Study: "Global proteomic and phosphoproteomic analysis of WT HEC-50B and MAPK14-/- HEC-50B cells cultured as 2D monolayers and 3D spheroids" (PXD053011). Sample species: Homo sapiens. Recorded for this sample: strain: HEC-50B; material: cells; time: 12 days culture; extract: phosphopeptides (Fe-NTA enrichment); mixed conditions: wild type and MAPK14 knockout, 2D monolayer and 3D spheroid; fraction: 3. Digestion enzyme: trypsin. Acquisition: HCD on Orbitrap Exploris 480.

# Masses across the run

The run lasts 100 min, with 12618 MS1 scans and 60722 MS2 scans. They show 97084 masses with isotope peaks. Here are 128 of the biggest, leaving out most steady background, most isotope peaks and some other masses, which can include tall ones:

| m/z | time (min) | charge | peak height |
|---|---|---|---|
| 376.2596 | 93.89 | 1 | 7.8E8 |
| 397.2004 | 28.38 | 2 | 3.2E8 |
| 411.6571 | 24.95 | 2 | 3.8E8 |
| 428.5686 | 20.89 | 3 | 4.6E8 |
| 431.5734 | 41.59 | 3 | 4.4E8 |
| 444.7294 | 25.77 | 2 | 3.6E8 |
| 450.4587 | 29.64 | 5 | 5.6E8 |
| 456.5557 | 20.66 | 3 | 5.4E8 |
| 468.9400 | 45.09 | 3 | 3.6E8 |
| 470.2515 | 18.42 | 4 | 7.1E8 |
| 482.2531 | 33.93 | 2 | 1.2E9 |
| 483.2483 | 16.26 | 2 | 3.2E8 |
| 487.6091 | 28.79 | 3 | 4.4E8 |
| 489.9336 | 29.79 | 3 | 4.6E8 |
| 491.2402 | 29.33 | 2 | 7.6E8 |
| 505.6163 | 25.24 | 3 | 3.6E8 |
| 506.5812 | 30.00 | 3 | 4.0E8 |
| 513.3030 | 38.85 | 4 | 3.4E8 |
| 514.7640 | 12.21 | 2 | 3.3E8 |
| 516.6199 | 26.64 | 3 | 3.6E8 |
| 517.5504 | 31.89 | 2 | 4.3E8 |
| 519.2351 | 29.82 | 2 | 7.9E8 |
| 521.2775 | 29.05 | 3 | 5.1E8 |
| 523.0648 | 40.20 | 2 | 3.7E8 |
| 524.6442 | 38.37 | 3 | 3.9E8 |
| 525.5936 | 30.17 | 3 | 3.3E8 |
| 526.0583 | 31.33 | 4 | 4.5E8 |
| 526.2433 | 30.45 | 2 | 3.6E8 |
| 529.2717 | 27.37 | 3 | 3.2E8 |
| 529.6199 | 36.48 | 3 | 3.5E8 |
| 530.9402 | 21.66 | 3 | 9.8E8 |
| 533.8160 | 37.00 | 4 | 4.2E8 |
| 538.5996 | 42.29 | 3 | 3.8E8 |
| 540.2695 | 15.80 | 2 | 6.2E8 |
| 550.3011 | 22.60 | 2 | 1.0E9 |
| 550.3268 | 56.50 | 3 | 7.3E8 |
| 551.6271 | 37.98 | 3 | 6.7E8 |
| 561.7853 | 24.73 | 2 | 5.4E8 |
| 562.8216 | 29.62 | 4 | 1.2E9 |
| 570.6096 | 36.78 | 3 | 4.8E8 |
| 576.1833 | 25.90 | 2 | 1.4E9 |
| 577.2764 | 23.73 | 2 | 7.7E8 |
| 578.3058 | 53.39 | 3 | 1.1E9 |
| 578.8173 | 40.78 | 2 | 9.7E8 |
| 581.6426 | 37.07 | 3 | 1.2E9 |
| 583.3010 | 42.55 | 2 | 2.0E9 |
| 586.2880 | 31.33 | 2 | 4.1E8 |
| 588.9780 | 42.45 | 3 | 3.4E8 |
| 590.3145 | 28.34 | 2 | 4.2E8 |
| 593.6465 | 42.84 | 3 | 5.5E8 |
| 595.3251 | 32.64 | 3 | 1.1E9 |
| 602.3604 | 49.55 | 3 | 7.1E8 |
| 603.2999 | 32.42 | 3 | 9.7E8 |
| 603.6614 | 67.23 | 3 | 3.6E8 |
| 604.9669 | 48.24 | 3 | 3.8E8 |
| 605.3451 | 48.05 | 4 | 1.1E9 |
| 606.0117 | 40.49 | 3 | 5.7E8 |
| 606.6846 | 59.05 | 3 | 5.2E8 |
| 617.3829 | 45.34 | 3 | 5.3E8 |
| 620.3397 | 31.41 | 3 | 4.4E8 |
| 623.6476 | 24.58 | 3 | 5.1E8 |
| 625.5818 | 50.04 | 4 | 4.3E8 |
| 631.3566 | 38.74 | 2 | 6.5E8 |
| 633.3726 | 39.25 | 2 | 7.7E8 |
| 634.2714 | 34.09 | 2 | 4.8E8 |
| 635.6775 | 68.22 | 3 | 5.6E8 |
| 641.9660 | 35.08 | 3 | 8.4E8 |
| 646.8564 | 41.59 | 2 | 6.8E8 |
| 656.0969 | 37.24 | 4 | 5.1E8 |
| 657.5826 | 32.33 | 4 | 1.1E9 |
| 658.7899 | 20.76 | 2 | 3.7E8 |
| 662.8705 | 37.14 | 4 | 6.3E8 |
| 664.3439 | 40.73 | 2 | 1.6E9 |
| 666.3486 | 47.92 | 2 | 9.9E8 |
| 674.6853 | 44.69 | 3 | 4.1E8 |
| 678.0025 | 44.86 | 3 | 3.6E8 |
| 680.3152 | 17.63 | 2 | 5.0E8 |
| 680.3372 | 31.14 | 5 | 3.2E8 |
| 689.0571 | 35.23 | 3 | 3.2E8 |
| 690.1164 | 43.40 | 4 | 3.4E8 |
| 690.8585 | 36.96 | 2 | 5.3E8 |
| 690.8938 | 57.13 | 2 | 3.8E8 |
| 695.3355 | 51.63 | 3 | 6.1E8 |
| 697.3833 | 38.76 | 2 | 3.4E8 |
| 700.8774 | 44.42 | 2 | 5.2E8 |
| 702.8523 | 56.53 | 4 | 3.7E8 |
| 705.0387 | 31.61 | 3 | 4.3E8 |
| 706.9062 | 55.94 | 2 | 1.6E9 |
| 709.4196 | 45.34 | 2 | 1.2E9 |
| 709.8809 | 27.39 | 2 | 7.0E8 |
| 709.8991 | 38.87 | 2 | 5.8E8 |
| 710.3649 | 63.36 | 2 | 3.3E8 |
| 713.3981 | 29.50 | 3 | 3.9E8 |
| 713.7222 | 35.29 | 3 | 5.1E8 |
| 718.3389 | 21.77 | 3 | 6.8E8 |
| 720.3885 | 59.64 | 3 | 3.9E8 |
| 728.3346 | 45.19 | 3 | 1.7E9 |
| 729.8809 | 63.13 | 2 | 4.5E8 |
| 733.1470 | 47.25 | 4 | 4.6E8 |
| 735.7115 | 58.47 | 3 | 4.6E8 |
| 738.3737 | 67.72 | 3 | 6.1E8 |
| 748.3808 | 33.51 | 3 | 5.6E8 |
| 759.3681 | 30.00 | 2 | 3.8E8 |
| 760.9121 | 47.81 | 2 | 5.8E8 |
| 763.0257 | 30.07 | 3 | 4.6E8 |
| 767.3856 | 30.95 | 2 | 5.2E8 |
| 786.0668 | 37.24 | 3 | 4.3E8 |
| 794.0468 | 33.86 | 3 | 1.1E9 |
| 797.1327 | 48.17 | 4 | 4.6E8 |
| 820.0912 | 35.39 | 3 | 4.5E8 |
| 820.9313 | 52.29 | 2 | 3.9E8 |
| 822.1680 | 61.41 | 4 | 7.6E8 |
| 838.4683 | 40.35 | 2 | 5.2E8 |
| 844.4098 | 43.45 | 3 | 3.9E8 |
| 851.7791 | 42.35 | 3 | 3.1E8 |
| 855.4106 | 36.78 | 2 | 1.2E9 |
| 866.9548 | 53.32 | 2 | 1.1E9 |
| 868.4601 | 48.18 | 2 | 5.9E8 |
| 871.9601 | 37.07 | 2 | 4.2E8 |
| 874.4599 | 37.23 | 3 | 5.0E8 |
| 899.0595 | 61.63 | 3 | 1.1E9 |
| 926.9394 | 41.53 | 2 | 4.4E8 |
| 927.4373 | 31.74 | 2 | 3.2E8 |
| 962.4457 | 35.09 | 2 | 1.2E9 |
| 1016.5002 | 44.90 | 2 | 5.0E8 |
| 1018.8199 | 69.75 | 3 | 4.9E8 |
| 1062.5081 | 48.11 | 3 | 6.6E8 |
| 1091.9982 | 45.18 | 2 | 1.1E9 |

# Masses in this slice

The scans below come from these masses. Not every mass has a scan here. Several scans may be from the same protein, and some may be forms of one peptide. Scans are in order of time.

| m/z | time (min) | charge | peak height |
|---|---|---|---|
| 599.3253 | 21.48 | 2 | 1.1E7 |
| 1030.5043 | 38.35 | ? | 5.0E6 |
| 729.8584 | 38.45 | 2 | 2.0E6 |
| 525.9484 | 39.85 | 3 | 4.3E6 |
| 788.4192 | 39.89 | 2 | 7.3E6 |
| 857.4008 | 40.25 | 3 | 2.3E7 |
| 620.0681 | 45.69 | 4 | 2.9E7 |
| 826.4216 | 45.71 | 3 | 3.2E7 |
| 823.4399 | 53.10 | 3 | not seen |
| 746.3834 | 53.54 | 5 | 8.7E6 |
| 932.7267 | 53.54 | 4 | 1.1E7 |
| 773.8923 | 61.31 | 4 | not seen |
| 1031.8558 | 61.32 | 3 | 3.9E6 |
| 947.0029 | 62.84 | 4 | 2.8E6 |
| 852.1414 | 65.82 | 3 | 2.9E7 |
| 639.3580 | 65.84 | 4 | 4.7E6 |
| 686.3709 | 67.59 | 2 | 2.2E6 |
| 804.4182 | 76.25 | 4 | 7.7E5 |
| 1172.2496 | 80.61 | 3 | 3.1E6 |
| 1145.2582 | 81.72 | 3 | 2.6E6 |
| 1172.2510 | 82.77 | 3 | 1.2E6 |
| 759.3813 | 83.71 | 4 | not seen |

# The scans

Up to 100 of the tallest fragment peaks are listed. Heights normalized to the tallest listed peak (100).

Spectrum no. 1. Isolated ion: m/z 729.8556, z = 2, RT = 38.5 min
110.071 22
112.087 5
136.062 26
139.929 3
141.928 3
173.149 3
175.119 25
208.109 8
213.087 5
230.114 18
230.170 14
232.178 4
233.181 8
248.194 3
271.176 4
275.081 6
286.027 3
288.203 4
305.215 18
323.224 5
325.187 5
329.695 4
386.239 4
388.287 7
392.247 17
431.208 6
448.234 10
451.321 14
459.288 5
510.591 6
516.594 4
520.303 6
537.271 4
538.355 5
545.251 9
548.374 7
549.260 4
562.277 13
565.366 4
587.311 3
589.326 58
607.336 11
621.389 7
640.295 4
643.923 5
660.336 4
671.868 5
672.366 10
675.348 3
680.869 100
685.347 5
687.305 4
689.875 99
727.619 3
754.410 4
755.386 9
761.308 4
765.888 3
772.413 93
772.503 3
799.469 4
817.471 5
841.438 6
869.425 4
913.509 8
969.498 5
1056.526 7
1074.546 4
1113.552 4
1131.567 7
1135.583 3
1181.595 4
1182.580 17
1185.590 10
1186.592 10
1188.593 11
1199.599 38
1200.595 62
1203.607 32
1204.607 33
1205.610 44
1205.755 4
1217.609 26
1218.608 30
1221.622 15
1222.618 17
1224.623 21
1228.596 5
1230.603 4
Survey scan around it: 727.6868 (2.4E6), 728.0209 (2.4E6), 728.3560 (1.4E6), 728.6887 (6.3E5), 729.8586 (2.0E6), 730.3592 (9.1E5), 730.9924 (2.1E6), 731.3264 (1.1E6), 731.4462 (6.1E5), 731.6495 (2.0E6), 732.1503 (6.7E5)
Peptide candidates:
1. [+304.2071]-SQS[+79.9663]PINC[+57.0215]IR (99%)
From: PPP2R1A-PPP2R2A-interacting phosphatase regulator 1 (PABIR1, Q96E09)
Peak annotations:
112.087  immonium R-17
175.119  y1
271.176  y2-17
288.203  y2
305.215  whole tag
325.187  int. PIN
392.247  b1
431.208  y3-17
448.234  y3
520.303  b2
545.251  y4-17
562.277  y4
589.326  b3-98
680.869  precursor-98^2
687.305  b3
755.386  y6-17
772.413  y6
799.469  b5-98
841.438  y7-98
913.509  b6-98
969.498  y8-98

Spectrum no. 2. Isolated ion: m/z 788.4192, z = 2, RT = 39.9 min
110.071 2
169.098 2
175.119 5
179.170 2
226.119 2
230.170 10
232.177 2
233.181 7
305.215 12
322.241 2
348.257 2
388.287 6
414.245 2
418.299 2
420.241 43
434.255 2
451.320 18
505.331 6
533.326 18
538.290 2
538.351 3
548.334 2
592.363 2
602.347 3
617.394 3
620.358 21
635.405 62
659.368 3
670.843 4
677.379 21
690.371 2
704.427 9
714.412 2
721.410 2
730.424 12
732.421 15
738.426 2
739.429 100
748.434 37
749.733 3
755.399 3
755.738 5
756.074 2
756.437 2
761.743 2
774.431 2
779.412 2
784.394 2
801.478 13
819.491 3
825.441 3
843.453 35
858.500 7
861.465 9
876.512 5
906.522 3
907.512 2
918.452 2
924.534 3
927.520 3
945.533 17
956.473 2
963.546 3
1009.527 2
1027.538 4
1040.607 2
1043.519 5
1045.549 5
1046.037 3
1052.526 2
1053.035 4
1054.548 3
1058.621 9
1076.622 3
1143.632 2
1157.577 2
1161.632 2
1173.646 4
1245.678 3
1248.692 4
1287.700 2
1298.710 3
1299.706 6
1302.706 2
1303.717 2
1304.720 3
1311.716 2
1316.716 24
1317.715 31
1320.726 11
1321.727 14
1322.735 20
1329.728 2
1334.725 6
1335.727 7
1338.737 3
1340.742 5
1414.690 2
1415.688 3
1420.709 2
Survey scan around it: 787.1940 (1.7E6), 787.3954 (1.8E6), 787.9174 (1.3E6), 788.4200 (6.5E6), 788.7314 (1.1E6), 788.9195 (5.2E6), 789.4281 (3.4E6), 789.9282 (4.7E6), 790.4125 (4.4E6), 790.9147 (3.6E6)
Peptide candidates:
1. [+304.2071]-DISGPS[+79.9663]PSK[+304.2071] (99%)
From: Methylthioribulose-1-phosphate dehydratase (APIP, Q96GX9)
Peak annotations:
305.215  whole tag
420.241  b1
451.320  y1
505.331  a2
533.326  b2
538.351  y2
592.363  a3
602.347  b3-18
617.394  y3-18
620.358  b3
635.405  y3
659.368  b4-18
677.379  b4
704.427  y4-98
739.429  precursor-98^2
774.431  b5
779.412  precursor-18^2
784.394  y4-18
801.478  y5-98
843.453  b6-98
858.500  y6-98
945.533  y7-98
956.473  y6
1027.538  b8-98
1043.519  y7
1058.621  y8-98

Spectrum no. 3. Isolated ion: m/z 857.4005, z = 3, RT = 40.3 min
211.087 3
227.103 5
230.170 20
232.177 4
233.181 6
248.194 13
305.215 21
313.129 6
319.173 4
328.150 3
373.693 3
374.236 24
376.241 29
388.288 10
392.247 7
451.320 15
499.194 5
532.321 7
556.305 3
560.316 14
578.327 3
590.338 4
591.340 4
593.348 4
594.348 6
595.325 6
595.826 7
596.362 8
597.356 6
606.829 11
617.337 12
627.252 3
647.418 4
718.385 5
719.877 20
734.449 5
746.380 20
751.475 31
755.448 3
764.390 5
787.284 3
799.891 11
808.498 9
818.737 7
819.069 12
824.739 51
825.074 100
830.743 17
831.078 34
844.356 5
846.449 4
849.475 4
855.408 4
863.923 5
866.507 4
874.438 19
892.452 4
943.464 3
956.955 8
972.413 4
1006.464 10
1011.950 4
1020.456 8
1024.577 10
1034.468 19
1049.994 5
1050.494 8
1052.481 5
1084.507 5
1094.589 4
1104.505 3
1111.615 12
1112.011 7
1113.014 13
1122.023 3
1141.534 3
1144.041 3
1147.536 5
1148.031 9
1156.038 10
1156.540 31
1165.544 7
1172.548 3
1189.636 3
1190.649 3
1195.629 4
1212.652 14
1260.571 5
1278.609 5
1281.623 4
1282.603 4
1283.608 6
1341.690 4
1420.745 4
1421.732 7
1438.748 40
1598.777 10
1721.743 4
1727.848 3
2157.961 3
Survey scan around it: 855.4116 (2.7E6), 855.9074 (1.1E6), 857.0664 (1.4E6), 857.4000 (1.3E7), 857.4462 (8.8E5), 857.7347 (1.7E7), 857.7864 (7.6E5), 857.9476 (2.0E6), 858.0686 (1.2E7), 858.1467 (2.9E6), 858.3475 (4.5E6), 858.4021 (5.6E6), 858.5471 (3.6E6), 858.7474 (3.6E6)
Peptide candidates:
1. [+304.2071]-S[+79.9663]WGEQC[+57.0215]PETSGTDSGRK[+304.2071] (99%)
From: Inositol-trisphosphate 3-kinase B (ITPKB, P27987)
Peak annotations:
227.103  int. PE
305.215  whole tag
328.150  int. PET
376.241  y4^2
451.320  y1
556.305  y8^2
560.316  b2-98
606.829  y9^2
617.337  b3-98
647.418  y3-17
719.877  y11^2
734.449  y4-17
746.380  b4-98
751.475  y4
799.891  y12^2
824.739  precursor-98^3
825.074  precursor-98^3 13C
844.356  b4
849.475  y5-17
855.408  y13-17^2
863.923  y13^2
866.507  y5
874.438  b5-98
956.955  y15^2
972.413  b5
1024.577  y7
1034.468  b6-98
1049.994  y16^2
1050.494  y16^2 13C
1195.629  y9-17
1212.652  y9
1260.571  b8-98
1341.690  y10
1420.745  y11-18
1421.732  y11-17
1438.748  y11
1598.777  y12
1721.743  b13-98

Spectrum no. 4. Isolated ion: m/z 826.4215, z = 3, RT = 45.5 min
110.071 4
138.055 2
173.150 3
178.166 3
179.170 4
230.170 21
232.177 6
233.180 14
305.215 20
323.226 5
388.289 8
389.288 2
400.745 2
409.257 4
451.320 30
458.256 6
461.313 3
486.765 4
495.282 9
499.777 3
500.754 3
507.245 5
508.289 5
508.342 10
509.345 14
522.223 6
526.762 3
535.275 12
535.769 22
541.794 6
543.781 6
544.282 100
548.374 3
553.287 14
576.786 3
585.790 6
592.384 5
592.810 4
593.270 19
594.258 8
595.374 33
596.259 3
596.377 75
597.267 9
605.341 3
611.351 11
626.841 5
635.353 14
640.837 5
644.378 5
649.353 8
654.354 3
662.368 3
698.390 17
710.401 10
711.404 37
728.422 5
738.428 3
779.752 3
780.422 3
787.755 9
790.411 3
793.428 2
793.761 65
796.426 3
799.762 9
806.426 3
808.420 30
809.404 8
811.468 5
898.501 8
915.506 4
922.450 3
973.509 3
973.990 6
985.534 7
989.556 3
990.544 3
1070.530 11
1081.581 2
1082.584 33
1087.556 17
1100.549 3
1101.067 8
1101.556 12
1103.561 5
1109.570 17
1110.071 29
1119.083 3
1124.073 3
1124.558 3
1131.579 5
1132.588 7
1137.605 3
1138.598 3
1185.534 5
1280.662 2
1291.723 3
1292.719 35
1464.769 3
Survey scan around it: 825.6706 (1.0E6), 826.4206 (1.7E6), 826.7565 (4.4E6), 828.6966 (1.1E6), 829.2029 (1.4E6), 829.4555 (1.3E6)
Peptide candidates:
1. [+304.2071]-RNS[+79.9663]RDGDPLPSSLSC[+57.0215]K[+304.2071] (99%)
From: Diphosphomevalonate decarboxylase (MVD, P53602)
Peak annotations:
305.215  whole tag
400.745  b4-98^2
451.320  y1
458.256  b5-98^2
461.313  b1
486.765  b6-98^2
507.245  b5^2
541.794  y7^2
544.282  b7-98^2
592.810  b8-98^2
593.270  b7^2
611.351  y2
644.378  b3-98
649.353  b9-98^2
698.390  y3
793.761  precursor-98^3
811.468  y4
898.501  y5
915.506  b5-98
985.534  y6
1082.584  y7
1087.556  b7-98
1185.534  b7
1292.719  y9
1464.769  y11

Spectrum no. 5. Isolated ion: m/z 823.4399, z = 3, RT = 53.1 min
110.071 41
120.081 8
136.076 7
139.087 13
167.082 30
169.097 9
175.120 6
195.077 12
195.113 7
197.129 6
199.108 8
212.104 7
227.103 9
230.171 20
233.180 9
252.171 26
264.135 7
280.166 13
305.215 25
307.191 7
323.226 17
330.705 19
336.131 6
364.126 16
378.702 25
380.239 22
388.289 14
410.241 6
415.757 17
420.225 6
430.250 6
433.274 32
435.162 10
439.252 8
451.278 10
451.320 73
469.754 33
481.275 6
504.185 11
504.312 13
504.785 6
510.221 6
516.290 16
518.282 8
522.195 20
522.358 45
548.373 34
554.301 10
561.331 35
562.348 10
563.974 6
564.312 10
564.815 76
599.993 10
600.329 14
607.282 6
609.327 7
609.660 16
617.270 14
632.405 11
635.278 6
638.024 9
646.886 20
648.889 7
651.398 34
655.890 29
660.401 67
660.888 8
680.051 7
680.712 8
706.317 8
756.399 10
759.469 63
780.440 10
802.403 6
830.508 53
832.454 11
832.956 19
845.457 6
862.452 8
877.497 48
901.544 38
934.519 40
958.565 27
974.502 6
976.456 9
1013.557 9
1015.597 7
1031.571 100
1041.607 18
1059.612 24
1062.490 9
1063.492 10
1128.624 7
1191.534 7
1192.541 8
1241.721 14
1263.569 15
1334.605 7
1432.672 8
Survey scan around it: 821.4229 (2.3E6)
Peptide candidates:
1. [+304.2071]-QQVVAAGTLS[+79.9663]PPGPEEAK[+304.2071] at M+1 (98%)
From: Inositol-trisphosphate 3-kinase B (ITPKB, P27987)
Peak annotations:
195.113  int. PP
199.108  int. PE-28
227.103  int. PE
305.215  whole tag
430.250  y5-18^2
433.274  b1
439.252  y5^2
451.320  y1
510.221  int. PGPEE
516.290  y7^2
522.358  y2
561.331  b2
564.815  y8^2
632.405  a3
651.398  y3
660.401  b3
759.469  b4
780.440  y4
830.508  b5
877.497  y5
901.544  b6
934.519  y6
958.565  b7
1013.557  y7-18
1031.571  y7
1041.607  b8-18
1059.612  b8
1128.624  y8
1241.721  b10-98

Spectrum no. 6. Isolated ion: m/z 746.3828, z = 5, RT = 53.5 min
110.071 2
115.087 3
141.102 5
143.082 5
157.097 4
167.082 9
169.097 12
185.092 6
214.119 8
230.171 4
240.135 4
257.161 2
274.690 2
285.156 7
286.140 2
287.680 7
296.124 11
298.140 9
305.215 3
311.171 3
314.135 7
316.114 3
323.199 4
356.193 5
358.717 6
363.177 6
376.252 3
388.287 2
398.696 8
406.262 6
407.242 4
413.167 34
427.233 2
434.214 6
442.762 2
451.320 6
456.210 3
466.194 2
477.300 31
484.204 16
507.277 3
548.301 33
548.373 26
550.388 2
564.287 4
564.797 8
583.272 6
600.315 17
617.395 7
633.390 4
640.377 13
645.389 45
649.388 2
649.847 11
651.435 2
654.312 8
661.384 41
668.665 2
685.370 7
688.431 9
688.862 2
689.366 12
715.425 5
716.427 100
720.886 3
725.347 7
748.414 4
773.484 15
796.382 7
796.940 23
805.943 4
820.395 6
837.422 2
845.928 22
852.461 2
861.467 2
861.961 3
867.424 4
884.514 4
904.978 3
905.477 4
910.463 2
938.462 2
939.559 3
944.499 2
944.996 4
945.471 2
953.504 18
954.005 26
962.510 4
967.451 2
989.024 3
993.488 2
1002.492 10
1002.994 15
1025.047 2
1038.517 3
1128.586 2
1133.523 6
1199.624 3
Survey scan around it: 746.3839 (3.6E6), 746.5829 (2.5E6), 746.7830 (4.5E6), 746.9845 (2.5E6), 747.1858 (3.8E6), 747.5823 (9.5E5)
Peptide candidates:
1. [+304.2071]-TAPAAPAEDAVAAAAAAPSEPSEPSRPS[+79.9663]PQPK[+304.2071] (85%)
2. [+304.2071]-TAPAAPAEDAVAAAAAAPSEPSEPS[+79.9663]RPSPQPK[+304.2071] (15%)
The fragments leave the site open.
From: Pleckstrin homology-like domain family A member 2 (PHLDA2, Q53GA4)
Peak annotations, taking the likeliest candidate:
115.087  int. AA-28
141.102  int. AP-28
143.082  int. AA
157.097  int. PS-28
167.082  int. PS-18
169.097  int. AP
185.092  int. PS
214.119  int. AAA
240.135  int. APA
274.690  y2^2
285.156  int. AAAA
286.140  int. DAV
296.124  int. PSE-18
298.140  int. PAE
305.215  whole tag
311.171  int. APAA
314.135  int. PSE
316.114  int. AED
406.262  b1
413.167  int. PAED
451.320  y1
477.300  b2
484.204  int. PAEDA
548.373  y2
564.287  y12^3
583.272  int. PAEDAV
617.395  a4
640.377  y9-98^2
645.389  b4
668.665  y15^3
688.431  a5
689.366  y9^2
716.427  b5
748.414  y11-98^2
773.484  y4
796.940  y12-98^2
837.422  y12-17^2
845.928  y12^2
861.467  y13-98^2
861.961  y13-98^2 13C
884.514  b7
904.978  y14-98^2
905.477  y14-98^2 13C
939.559  y6-98
953.504  y15-98^2
954.005  y15-98^2 13C
989.024  y16-98^2
993.488  y15-18^2
1002.492  y15^2
1002.994  y15^2 13C
1128.586  b9
1199.624  b10

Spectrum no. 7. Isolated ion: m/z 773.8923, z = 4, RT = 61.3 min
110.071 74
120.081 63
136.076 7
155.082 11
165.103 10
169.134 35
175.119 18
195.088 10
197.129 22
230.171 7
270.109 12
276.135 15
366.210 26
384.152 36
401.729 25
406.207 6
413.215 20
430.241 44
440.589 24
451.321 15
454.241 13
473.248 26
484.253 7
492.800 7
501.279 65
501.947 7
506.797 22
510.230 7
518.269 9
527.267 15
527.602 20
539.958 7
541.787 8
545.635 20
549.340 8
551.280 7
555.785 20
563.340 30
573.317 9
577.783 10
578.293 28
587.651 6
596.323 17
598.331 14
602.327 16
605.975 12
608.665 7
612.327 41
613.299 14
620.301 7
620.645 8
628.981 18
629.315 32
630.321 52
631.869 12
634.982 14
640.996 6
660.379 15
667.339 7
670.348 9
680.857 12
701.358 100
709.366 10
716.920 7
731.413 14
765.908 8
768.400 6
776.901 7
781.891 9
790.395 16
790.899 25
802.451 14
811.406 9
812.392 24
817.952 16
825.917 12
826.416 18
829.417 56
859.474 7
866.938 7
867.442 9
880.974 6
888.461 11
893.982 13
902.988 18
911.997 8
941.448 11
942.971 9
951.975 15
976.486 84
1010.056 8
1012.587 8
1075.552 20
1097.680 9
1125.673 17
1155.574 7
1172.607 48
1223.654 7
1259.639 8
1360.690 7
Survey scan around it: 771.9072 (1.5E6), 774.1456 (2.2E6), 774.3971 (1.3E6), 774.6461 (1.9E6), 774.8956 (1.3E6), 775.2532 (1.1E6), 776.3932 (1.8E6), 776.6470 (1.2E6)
Peptide candidates:
1. [+304.2071]-RSNS[+79.9663]APLIHGLSDTSPVFQAEAPSAR (85%)
2. [+304.2071]-RS[+79.9663]NSAPLIHGLSDTSPVFQAEAPSAR (15%)
The fragments leave the site open.
From: PPP2R1A-PPP2R2A-interacting phosphatase regulator 1 (PABIR1, Q96E09)
Peak annotations, taking the likeliest candidate:
110.071  immonium H
120.081  immonium F
169.134  int. PV-28
175.119  y1
195.088  int. HG
197.129  int. PV
276.135  int. FQ
366.210  b4-98^2
401.729  b5-98^2
406.207  y8-18^2
413.215  y4-17
430.241  y4
454.241  b9^3
473.248  b10^3
484.253  y5-17
501.279  y5
506.797  b7-98^2
539.958  b12^3
555.785  b7^2
563.340  b8-98^2
578.293  b13^3
612.327  b8^2
613.299  y6-17
630.321  y6
631.869  b9-98^2
660.379  b10-98^2
680.857  b9^2
701.358  y7
709.366  b10^2
716.920  b11-98^2
731.413  b4-98
765.908  b11^2
802.451  b5-98
811.406  y8-18
812.392  y8-17
817.952  b13-98^2
829.417  y8
866.938  b13^2
867.442  b13^2 13C
911.997  b15-98^2
951.975  b15-18^2
976.486  y9
1010.056  b17-98^2
1012.587  b7-98
1075.552  y10
1125.673  b8-98
1155.574  y11-17
1172.607  y11
1223.654  b8
1259.639  y12

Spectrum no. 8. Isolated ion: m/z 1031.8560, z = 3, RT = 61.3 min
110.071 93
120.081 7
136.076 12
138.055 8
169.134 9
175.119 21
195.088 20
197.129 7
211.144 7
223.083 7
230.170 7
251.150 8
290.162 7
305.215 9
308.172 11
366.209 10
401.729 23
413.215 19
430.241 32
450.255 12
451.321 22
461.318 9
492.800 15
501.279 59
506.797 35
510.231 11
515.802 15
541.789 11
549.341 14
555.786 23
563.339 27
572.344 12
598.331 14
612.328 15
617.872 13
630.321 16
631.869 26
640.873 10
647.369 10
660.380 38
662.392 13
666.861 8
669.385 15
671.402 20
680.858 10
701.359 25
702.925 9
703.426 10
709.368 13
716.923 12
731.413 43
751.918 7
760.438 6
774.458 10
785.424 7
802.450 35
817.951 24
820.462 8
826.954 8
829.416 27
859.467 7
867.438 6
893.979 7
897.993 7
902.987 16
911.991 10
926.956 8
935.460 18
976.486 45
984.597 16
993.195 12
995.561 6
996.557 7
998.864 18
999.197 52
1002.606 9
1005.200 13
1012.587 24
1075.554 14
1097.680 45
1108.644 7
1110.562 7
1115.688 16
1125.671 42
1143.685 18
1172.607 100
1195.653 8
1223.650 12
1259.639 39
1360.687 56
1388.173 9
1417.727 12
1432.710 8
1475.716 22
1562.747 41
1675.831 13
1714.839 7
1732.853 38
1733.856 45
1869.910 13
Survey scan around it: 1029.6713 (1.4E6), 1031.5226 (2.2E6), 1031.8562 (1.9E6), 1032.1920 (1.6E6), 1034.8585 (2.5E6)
Peptide candidates:
1. [+304.2071]-RSNS[+79.9663]APLIHGLSDTSPVFQAEAPSAR at M+1 (95%)
From: PPP2R1A-PPP2R2A-interacting phosphatase regulator 1 (PABIR1, Q96E09)
Peak annotations:
110.071  immonium H
120.081  immonium F
169.134  int. PV-28
175.119  y1
195.088  int. HG
197.129  int. PV
211.144  int. PL
251.150  int. IH
305.215  whole tag
308.172  int. IHG
366.209  b4-98^2
401.729  b5-98^2
413.215  y4-17
430.241  y4
450.255  b6-98^2
461.318  b1
501.279  y5
506.797  b7-98^2
555.786  b7^2
563.339  b8-98^2
612.328  b8^2
630.321  y6
631.869  b9-98^2
660.380  b10-98^2
662.392  b3
680.858  b9^2
701.359  y7
709.368  b10^2
716.923  b11-98^2
731.413  b4-98
760.438  b12-98^2
802.450  b5-98
817.951  b13-98^2
829.416  y8
911.991  b15-98^2
935.460  y18^2
976.486  y9
998.864  precursor-98^3
999.197  precursor-98^3 13C
1012.587  b7-98
1075.554  y10
1110.562  b7
1125.671  b8-98
1172.607  y11
1195.653  a8
1223.650  b8
1259.639  y12
1417.727  b10
1475.716  y14
1562.747  y15
1675.831  y16
1869.910  y18

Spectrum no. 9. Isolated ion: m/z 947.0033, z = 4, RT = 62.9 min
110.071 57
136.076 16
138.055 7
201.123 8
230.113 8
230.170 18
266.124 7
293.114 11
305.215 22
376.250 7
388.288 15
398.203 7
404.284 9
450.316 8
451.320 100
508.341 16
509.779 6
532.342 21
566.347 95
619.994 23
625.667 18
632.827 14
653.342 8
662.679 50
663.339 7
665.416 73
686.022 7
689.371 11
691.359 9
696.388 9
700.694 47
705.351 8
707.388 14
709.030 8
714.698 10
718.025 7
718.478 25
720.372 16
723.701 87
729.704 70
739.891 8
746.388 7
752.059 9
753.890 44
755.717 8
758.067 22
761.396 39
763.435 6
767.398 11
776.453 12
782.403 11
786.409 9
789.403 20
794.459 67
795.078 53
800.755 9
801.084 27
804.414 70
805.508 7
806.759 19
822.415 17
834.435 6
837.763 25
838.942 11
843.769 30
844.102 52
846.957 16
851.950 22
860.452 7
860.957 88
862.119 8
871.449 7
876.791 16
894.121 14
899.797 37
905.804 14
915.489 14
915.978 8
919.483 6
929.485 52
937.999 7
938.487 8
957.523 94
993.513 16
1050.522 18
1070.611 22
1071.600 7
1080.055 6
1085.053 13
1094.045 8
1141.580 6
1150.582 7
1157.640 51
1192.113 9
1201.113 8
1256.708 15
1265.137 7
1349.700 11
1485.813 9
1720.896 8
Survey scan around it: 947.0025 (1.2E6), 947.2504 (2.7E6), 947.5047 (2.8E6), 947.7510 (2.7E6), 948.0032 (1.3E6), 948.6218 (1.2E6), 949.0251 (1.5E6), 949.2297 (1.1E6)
Peptide candidates:
1. [+304.2071]-ATTEDRNTALETLHQNSITQVSIYEVDK[+304.2071] (99%)
From: Actin-related protein 2/3 complex subunit 1A (ARPC1A, Q92747)
Peak annotations:
110.071  immonium H
136.076  immonium Y
201.123  int. SI
230.113  int. TQ
266.124  int. HQ
293.114  int. YE
305.215  whole tag
376.250  b1
451.320  y1
566.347  y2
619.994  b14^3
632.827  b9^2
662.679  b15^3
665.416  y3
689.371  b10^2
700.694  b16^3
707.388  b4
729.704  b17^3
753.890  b11^2
767.398  b18^3
776.453  y4-18
794.459  y4
801.084  b19^3
804.414  b12^2
822.415  b5
843.769  b20^3
844.102  b20^3 13C
851.950  b13-18^2
860.957  b13^2
876.791  b21^3
905.804  b22^3
929.485  b14^2
957.523  y5
993.513  b15^2
1070.611  y6
1085.053  b17-18^2
1094.045  b17^2
1141.580  b18-18^2
1157.640  y7
1192.113  b19-18^2
1201.113  b19^2
1256.708  y8
1265.137  b20^2
1485.813  y10
1720.896  b13

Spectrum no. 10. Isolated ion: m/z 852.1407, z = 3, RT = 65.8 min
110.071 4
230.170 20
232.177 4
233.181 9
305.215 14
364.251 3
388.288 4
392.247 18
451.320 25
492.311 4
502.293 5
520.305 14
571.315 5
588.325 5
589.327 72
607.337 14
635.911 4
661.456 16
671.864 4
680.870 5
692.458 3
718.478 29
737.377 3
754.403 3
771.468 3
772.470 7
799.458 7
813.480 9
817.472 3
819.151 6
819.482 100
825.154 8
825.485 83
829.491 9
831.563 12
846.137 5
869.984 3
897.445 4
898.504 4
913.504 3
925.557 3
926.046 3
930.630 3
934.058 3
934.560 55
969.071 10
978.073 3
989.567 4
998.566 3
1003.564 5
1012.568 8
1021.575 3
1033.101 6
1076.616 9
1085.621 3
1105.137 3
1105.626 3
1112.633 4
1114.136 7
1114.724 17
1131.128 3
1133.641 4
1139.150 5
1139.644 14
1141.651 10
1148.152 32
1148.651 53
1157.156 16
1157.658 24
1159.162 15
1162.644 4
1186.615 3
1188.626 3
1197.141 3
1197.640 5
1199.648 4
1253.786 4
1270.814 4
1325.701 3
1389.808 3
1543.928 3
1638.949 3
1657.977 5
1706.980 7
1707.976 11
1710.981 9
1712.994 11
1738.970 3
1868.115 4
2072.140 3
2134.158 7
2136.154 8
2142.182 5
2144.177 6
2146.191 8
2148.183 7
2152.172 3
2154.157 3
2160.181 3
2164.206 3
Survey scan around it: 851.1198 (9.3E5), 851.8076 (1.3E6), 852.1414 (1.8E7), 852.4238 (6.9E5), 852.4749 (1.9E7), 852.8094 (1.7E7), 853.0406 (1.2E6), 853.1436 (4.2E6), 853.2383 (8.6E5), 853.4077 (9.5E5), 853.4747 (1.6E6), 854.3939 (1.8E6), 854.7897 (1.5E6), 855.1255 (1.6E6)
Against scan 1, the neutral mass is about 1095.70 Da heavier. Recurring here: scan 1's b1 and b2. Shifted by that mass: that scan's y1 to 1270.814 (y9 here), y3 to 1543.928 (y11 here), y4 to 1657.977 (y12 here), y6 to 1868.115 (y14 here).
Peptide candidates:
1. [+304.2071]-SQS[+79.9663]PINC[+57.0215]IRPSVLGPLK[+304.2071] (99%)
From: PPP2R1A-PPP2R2A-interacting phosphatase regulator 1 (PABIR1, Q96E09)
Peak annotations:
305.215  whole tag
364.251  a1
392.247  b1
451.320  y1
492.311  a2
502.293  b2-18
520.305  b2
589.327  b3-98
635.911  y9^2
661.456  y3
671.864  b9-98^2
692.458  y10^2
718.478  y4
754.403  int. PINC[+57.0215]IR
772.470  y11^2
799.458  b5-98
819.482  precursor-98^3
829.491  y12^2
831.563  y5
846.137  precursor-18^3
869.984  b13-98^2
897.445  b5
913.504  b6-98
925.557  y14-18^2
926.046  y14-17^2
930.630  y6
934.560  y14^2
969.071  y15-98^2
1003.564  b16-98^2
1033.101  y16-98^2
1114.724  y8
1186.615  b8-98
1253.786  y9-17
1270.814  y9
1543.928  y11
1657.977  y12
1738.970  b13-98
1868.115  y14

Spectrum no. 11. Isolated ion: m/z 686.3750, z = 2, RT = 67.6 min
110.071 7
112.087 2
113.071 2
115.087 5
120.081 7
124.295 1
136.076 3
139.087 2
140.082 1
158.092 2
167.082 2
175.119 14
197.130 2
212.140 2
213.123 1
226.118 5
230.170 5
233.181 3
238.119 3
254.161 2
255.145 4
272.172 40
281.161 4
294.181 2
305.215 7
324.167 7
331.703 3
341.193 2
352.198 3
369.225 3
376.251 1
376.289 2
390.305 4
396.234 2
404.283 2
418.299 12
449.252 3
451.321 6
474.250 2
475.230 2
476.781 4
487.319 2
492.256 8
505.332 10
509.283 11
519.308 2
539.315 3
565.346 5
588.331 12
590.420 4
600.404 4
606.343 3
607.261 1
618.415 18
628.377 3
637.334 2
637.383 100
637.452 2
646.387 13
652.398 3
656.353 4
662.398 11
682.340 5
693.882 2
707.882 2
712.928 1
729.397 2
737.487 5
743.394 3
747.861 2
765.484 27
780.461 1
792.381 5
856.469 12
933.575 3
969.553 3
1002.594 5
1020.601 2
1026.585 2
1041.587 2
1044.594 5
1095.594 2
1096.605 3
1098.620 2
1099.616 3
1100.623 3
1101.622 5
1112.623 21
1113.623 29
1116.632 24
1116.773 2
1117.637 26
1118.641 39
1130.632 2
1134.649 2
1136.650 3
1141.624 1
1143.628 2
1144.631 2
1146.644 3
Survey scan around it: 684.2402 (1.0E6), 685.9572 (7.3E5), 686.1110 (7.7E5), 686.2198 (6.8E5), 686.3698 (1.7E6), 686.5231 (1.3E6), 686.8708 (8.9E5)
Peptide candidates:
1. [+304.2071]-LSLFPAS[+79.9663]PR (99%)
From: Pleckstrin homology-like domain family A member 2 (PHLDA2, Q53GA4)
Peak annotations:
112.087  immonium R-17
120.081  immonium F
158.092  y1-17
175.119  y1
254.161  y2-18
255.145  y2-17
272.172  y2
305.215  whole tag
341.193  y3-98
390.305  a1
418.299  b1
487.319  b2-18
505.332  b2
509.283  y5-98
590.420  a3
600.404  b3-18
607.261  y5
618.415  b3
637.383  precursor-98^2
656.353  y6-98
737.487  a4
765.484  b4
856.469  y8-98
933.575  b6
1002.594  b7-98

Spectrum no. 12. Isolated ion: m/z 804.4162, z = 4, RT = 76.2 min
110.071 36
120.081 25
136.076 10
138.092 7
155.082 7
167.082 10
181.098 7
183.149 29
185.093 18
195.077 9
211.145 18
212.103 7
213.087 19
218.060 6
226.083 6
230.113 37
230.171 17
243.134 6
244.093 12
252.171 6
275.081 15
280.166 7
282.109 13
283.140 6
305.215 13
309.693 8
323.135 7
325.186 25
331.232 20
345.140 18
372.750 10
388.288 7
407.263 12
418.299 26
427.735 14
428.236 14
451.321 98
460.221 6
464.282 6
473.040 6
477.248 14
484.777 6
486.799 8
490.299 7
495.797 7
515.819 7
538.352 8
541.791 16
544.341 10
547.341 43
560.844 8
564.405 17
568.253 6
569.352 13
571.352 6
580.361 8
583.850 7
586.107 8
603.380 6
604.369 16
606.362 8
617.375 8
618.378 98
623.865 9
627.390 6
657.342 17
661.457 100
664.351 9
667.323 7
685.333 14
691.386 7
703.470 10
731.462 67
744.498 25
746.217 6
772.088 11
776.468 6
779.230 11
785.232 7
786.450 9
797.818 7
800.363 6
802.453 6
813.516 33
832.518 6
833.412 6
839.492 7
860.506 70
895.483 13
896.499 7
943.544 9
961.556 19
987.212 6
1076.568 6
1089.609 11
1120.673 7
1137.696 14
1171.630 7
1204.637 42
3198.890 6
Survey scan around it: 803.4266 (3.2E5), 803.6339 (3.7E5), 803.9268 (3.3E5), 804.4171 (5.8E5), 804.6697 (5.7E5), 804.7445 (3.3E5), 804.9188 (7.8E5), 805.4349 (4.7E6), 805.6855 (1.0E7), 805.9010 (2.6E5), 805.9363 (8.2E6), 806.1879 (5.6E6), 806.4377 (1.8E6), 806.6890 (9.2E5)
Peptide candidates:
1. [+304.2071]-LEAIETQDPSLGC[+57.0215]GLPLNC[+57.0215]T[+79.9663]PIK[+304.2071] (98%)
From: Histone chaperone ASF1B (ASF1B, Q9NVP2)
Peak annotations:
167.082  int. PS-18
183.149  int. LP-28
185.093  int. PS
211.145  int. LP
212.103  int. TQ-18
213.087  int. DP
218.060  int. GC[+57.0215]
230.113  int. TQ
243.134  int. IE
244.093  int. QD
275.081  int. NC[+57.0215]
305.215  whole tag
325.186  int. PLN
331.232  y3^2
345.140  int. TQD
372.750  y4-98^2
418.299  b1
451.321  y1
547.341  b2
564.405  y2
618.378  b3
661.457  y3
703.470  a4
731.462  b4
744.498  y4-98
860.506  b5
943.544  b6-18
961.556  b6
1089.609  b7
1204.637  b8

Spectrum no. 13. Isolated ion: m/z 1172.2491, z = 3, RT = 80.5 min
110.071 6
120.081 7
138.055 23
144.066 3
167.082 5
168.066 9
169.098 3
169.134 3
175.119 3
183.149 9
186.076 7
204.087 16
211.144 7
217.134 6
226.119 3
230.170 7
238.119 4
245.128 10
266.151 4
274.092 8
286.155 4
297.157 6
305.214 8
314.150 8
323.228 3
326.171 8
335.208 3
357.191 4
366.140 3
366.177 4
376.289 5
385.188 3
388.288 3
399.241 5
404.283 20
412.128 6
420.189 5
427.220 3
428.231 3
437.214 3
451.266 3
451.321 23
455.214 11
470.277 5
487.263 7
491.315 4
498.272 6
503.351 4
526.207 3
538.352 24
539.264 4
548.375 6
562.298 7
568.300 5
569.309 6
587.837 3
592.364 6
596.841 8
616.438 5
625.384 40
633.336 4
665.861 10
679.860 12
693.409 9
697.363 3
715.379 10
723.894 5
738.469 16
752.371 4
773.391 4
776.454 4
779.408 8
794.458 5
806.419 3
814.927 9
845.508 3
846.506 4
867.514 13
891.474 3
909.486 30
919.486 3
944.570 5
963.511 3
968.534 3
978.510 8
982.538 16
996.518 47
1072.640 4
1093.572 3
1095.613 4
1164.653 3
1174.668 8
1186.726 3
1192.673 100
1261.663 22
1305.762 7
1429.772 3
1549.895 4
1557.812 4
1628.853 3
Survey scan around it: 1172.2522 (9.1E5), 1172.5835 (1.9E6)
Peptide candidates:
1. [+304.2071]-VSTTTDSPVS[+79.9663]PAQAAS[+79.9663]PFIPLDELSSK[+304.2071] at M+1 (99%)
From: PPP2R1A-PPP2R2A-interacting phosphatase regulator 1 (PABIR1, Q96E09)
Peak annotations:
120.081  immonium F
169.098  int. PA
183.149  int. IP-28
211.144  int. IP
217.134  int. PF-28
245.128  int. PF
297.157  int. PAQ
305.214  whole tag
326.171  int. PLD
376.289  a1
404.283  b1
412.128  int. S[+79.9663]PF
451.321  y1
455.214  int. PLDE
491.315  b2
538.352  y2
568.300  int. PLDEL
587.837  y8-18^2
592.364  b3
596.841  y8^2
625.384  y3
693.409  b4
738.469  y4
776.454  b5-18
794.458  b5
867.514  y5
891.474  b6-18
909.486  b6
978.510  b7-18
982.538  y6
996.518  b7
1093.572  b8
1095.613  y7
1174.668  y8-18
1192.673  y8
1261.663  b10-98
1305.762  y9
1557.812  b13-98
1628.853  b14-98

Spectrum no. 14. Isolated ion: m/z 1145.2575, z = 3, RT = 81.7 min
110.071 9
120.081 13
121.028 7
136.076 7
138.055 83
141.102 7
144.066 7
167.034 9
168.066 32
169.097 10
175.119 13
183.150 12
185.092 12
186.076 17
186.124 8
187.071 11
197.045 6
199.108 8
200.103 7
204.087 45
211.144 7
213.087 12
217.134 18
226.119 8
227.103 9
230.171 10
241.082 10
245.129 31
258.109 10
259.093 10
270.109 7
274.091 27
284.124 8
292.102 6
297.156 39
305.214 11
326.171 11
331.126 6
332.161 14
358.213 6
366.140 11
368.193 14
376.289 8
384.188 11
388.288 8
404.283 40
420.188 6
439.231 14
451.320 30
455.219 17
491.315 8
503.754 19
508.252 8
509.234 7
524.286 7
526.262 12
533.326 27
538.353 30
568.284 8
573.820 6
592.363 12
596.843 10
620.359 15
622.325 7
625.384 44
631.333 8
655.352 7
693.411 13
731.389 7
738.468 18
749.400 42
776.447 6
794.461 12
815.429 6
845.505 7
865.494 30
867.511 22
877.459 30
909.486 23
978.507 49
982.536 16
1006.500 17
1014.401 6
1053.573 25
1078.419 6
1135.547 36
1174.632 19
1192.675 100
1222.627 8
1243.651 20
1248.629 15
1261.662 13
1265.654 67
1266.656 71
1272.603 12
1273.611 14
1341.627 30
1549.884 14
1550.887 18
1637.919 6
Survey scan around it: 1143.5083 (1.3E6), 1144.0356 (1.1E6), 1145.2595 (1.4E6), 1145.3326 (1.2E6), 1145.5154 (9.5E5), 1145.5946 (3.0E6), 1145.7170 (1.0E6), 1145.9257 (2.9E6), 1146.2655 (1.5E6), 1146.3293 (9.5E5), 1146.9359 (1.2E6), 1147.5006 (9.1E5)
Peptide candidates:
1. [+304.2071]-VSTTTDS[+79.9663]PVSPAQAASPFIPLDELSSK[+304.2071] (99%)
From: PPP2R1A-PPP2R2A-interacting phosphatase regulator 1 (PABIR1, Q96E09)
Peak annotations:
120.081  immonium F
297.156  int. PAQ
305.214  whole tag
326.171  int. PLD
332.161  int. SPF
358.213  int. PFI
368.193  int. PAQA
376.289  a1
384.188  int. SPAQ
404.283  b1
439.231  int. PAQAA
451.320  y1
491.315  b2
526.262  int. PAQAAS
538.353  y2
592.363  b3
596.843  y8^2
625.384  y3
693.411  b4
738.468  y4
776.447  b5-18
794.461  b5
867.511  y5
909.486  b6
978.507  b7-98
982.536  y6
1174.632  b9-98
1192.675  y8
1261.662  b10-98
1272.603  b9
1273.611  b9 13C
1341.627  b10-18
1549.884  y11
1550.887  y11 13C

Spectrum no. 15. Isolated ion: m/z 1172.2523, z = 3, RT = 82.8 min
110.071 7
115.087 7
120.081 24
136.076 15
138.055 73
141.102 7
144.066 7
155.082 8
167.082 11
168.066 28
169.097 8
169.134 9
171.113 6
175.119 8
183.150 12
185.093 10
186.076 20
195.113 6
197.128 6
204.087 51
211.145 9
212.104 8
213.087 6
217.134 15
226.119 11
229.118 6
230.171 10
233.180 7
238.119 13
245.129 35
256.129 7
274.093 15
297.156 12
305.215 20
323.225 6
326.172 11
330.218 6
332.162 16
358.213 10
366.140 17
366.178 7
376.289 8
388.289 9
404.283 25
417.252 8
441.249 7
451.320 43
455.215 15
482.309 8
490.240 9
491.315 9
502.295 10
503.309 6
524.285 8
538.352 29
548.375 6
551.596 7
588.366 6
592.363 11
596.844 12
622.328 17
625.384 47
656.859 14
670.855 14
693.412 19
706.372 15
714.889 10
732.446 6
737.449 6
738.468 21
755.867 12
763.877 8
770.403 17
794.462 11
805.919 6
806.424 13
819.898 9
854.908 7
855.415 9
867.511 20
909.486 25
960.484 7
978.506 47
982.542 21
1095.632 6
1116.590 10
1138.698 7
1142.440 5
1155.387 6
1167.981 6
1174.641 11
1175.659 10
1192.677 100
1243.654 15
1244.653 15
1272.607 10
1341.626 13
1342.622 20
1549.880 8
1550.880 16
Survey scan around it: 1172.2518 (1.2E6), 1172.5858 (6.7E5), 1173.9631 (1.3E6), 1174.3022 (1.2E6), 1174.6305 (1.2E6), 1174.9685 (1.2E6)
Peptide candidates:
1. [+304.2071]-VSTTTDS[+79.9663]PVS[+79.9663]PAQAASPFIPLDELSSK[+304.2071] at M+1 (95%)
From: PPP2R1A-PPP2R2A-interacting phosphatase regulator 1 (PABIR1, Q96E09)
Peak annotations:
120.081  immonium F
238.119  int. ASP-18
256.129  int. ASP
297.156  int. PAQ
305.215  whole tag
326.172  int. PLD
332.162  int. SPF
358.213  int. PFI
376.289  a1
404.283  b1
451.320  y1
455.215  int. PLDE
491.315  b2
538.352  y2
592.363  b3
596.844  y8^2
625.384  y3
693.412  b4
738.468  y4
794.462  b5
867.511  y5
909.486  b6
978.506  b7-98
982.542  y6
1095.632  y7
1175.659  y8-17
1192.677  y8
1272.607  b9
1341.626  b10-98
1342.622  b10-98 13C
1549.880  y11
1550.880  y11 13C

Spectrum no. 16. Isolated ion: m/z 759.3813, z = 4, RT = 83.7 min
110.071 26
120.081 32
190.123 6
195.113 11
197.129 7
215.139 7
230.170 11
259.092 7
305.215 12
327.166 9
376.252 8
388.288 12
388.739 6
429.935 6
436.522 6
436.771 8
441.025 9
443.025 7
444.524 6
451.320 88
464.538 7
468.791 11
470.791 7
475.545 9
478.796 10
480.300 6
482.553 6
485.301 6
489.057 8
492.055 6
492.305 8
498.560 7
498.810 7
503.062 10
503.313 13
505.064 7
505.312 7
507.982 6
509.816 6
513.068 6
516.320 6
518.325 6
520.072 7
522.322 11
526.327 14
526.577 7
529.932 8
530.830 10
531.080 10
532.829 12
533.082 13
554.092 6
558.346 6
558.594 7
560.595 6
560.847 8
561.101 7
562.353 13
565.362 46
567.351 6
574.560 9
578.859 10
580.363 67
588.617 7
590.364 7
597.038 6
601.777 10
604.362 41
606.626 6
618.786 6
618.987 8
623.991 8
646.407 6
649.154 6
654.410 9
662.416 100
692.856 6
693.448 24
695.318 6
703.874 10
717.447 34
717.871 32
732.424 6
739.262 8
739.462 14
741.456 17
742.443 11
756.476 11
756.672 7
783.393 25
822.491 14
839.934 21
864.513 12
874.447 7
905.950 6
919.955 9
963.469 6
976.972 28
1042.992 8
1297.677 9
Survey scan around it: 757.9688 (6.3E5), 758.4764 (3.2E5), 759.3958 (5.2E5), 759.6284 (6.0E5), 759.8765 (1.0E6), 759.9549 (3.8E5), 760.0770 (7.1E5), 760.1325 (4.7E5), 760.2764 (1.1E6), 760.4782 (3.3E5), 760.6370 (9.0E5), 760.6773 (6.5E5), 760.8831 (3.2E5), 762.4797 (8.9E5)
Peptide candidates:
1. [+304.2071]-AVEIFTTC[+57.0215]AHMIC[+57.0215]NMEELEK[+304.2071] (99%)
From: Importin-9 (IPO9, Q96P70)
Peak annotations:
110.071  immonium H
120.081  immonium F
305.215  whole tag
376.252  b1
451.320  y1
562.353  y2-18
580.363  y2
604.362  b3
693.448  y3
717.447  b4
717.871  b10^2
783.393  b11^2
822.491  y4
839.934  b12^2
864.513  b5
919.955  b13^2
976.972  b14^2
1297.677  b9

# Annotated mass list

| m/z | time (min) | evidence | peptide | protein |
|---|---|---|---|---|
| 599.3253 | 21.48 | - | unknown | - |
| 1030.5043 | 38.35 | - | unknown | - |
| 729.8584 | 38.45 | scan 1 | [+304.2071]-SQS[+79.9663]PINC[+57.0215]IR | PABIR1 |
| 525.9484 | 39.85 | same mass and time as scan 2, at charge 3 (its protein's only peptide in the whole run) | [+304.2071]-DISGPS[+79.9663]PSK[+304.2071] | APIP (rests on one peptide) |
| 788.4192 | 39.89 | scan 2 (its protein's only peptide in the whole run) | [+304.2071]-DISGPS[+79.9663]PSK[+304.2071] | APIP (rests on one peptide) |
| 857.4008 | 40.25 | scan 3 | [+304.2071]-S[+79.9663]WGEQC[+57.0215]PETSGTDSGRK[+304.2071] | ITPKB |
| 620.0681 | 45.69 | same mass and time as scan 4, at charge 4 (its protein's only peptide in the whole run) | [+304.2071]-RNS[+79.9663]RDGDPLPSSLSC[+57.0215]K[+304.2071] | MVD (rests on one peptide) |
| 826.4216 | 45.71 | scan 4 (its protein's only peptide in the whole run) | [+304.2071]-RNS[+79.9663]RDGDPLPSSLSC[+57.0215]K[+304.2071] | MVD (rests on one peptide) |
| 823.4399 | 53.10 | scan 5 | [+304.2071]-QQVVAAGTLS[+79.9663]PPGPEEAK[+304.2071] at M+1 | ITPKB |
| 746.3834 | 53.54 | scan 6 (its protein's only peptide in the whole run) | [+304.2071]-TAPAAPAEDAVAAAAAAPSEPSEPSRPS[+79.9663]PQPK[+304.2071] (site uncertain) | PHLDA2 (rests on one peptide) |
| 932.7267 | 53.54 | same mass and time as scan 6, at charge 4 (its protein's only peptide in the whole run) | [+304.2071]-TAPAAPAEDAVAAAAAAPSEPSEPSRPS[+79.9663]PQPK[+304.2071] (site uncertain) | PHLDA2 (rests on one peptide) |
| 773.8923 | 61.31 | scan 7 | [+304.2071]-RSNS[+79.9663]APLIHGLSDTSPVFQAEAPSAR (site uncertain) | PABIR1 |
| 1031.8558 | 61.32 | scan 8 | [+304.2071]-RSNS[+79.9663]APLIHGLSDTSPVFQAEAPSAR at M+1 | PABIR1 |
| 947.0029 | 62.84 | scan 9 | [+304.2071]-ATTEDRNTALETLHQNSITQVSIYEVDK[+304.2071] | ARPC1A |
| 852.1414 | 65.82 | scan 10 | [+304.2071]-SQS[+79.9663]PINC[+57.0215]IRPSVLGPLK[+304.2071] | PABIR1 |
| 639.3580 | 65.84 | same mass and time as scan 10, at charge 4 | [+304.2071]-SQS[+79.9663]PINC[+57.0215]IRPSVLGPLK[+304.2071] | PABIR1 |
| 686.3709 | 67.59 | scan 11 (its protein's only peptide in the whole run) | [+304.2071]-LSLFPAS[+79.9663]PR | PHLDA2 (rests on one peptide) |
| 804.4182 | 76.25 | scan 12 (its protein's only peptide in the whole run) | [+304.2071]-LEAIETQDPSLGC[+57.0215]GLPLNC[+57.0215]T[+79.9663]PIK[+304.2071] | ASF1B (rests on one peptide) |
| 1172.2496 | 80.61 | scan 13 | [+304.2071]-VSTTTDSPVS[+79.9663]PAQAAS[+79.9663]PFIPLDELSSK[+304.2071] at M+1 | PABIR1 |
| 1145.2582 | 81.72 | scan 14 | [+304.2071]-VSTTTDS[+79.9663]PVSPAQAASPFIPLDELSSK[+304.2071] | PABIR1 |
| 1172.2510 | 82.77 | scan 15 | [+304.2071]-VSTTTDS[+79.9663]PVS[+79.9663]PAQAASPFIPLDELSSK[+304.2071] at M+1 | PABIR1 |
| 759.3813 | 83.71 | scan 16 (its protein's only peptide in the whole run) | [+304.2071]-AVEIFTTC[+57.0215]AHMIC[+57.0215]NMEELEK[+304.2071] | IPO9 (rests on one peptide) |

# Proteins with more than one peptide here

- Scans 1, 7, 8, 10, 13, 14 and 15: 4 peptides of PPP2R1A-PPP2R2A-interacting phosphatase regulator 1 (PABIR1, Q96E09). These scans cover residues 34-59, 187-203 and 261-287 of its 287 residues.
- Scans 3 and 5: 2 peptides of Inositol-trisphosphate 3-kinase B (ITPKB, P27987). These scans cover residues 111-128 and 204-220 of its 946 residues.
- Scans 6 and 11: 2 peptides of Pleckstrin homology-like domain family A member 2 (PHLDA2, Q53GA4). These scans cover residues 36-44 and 117-148 of its 152 residues.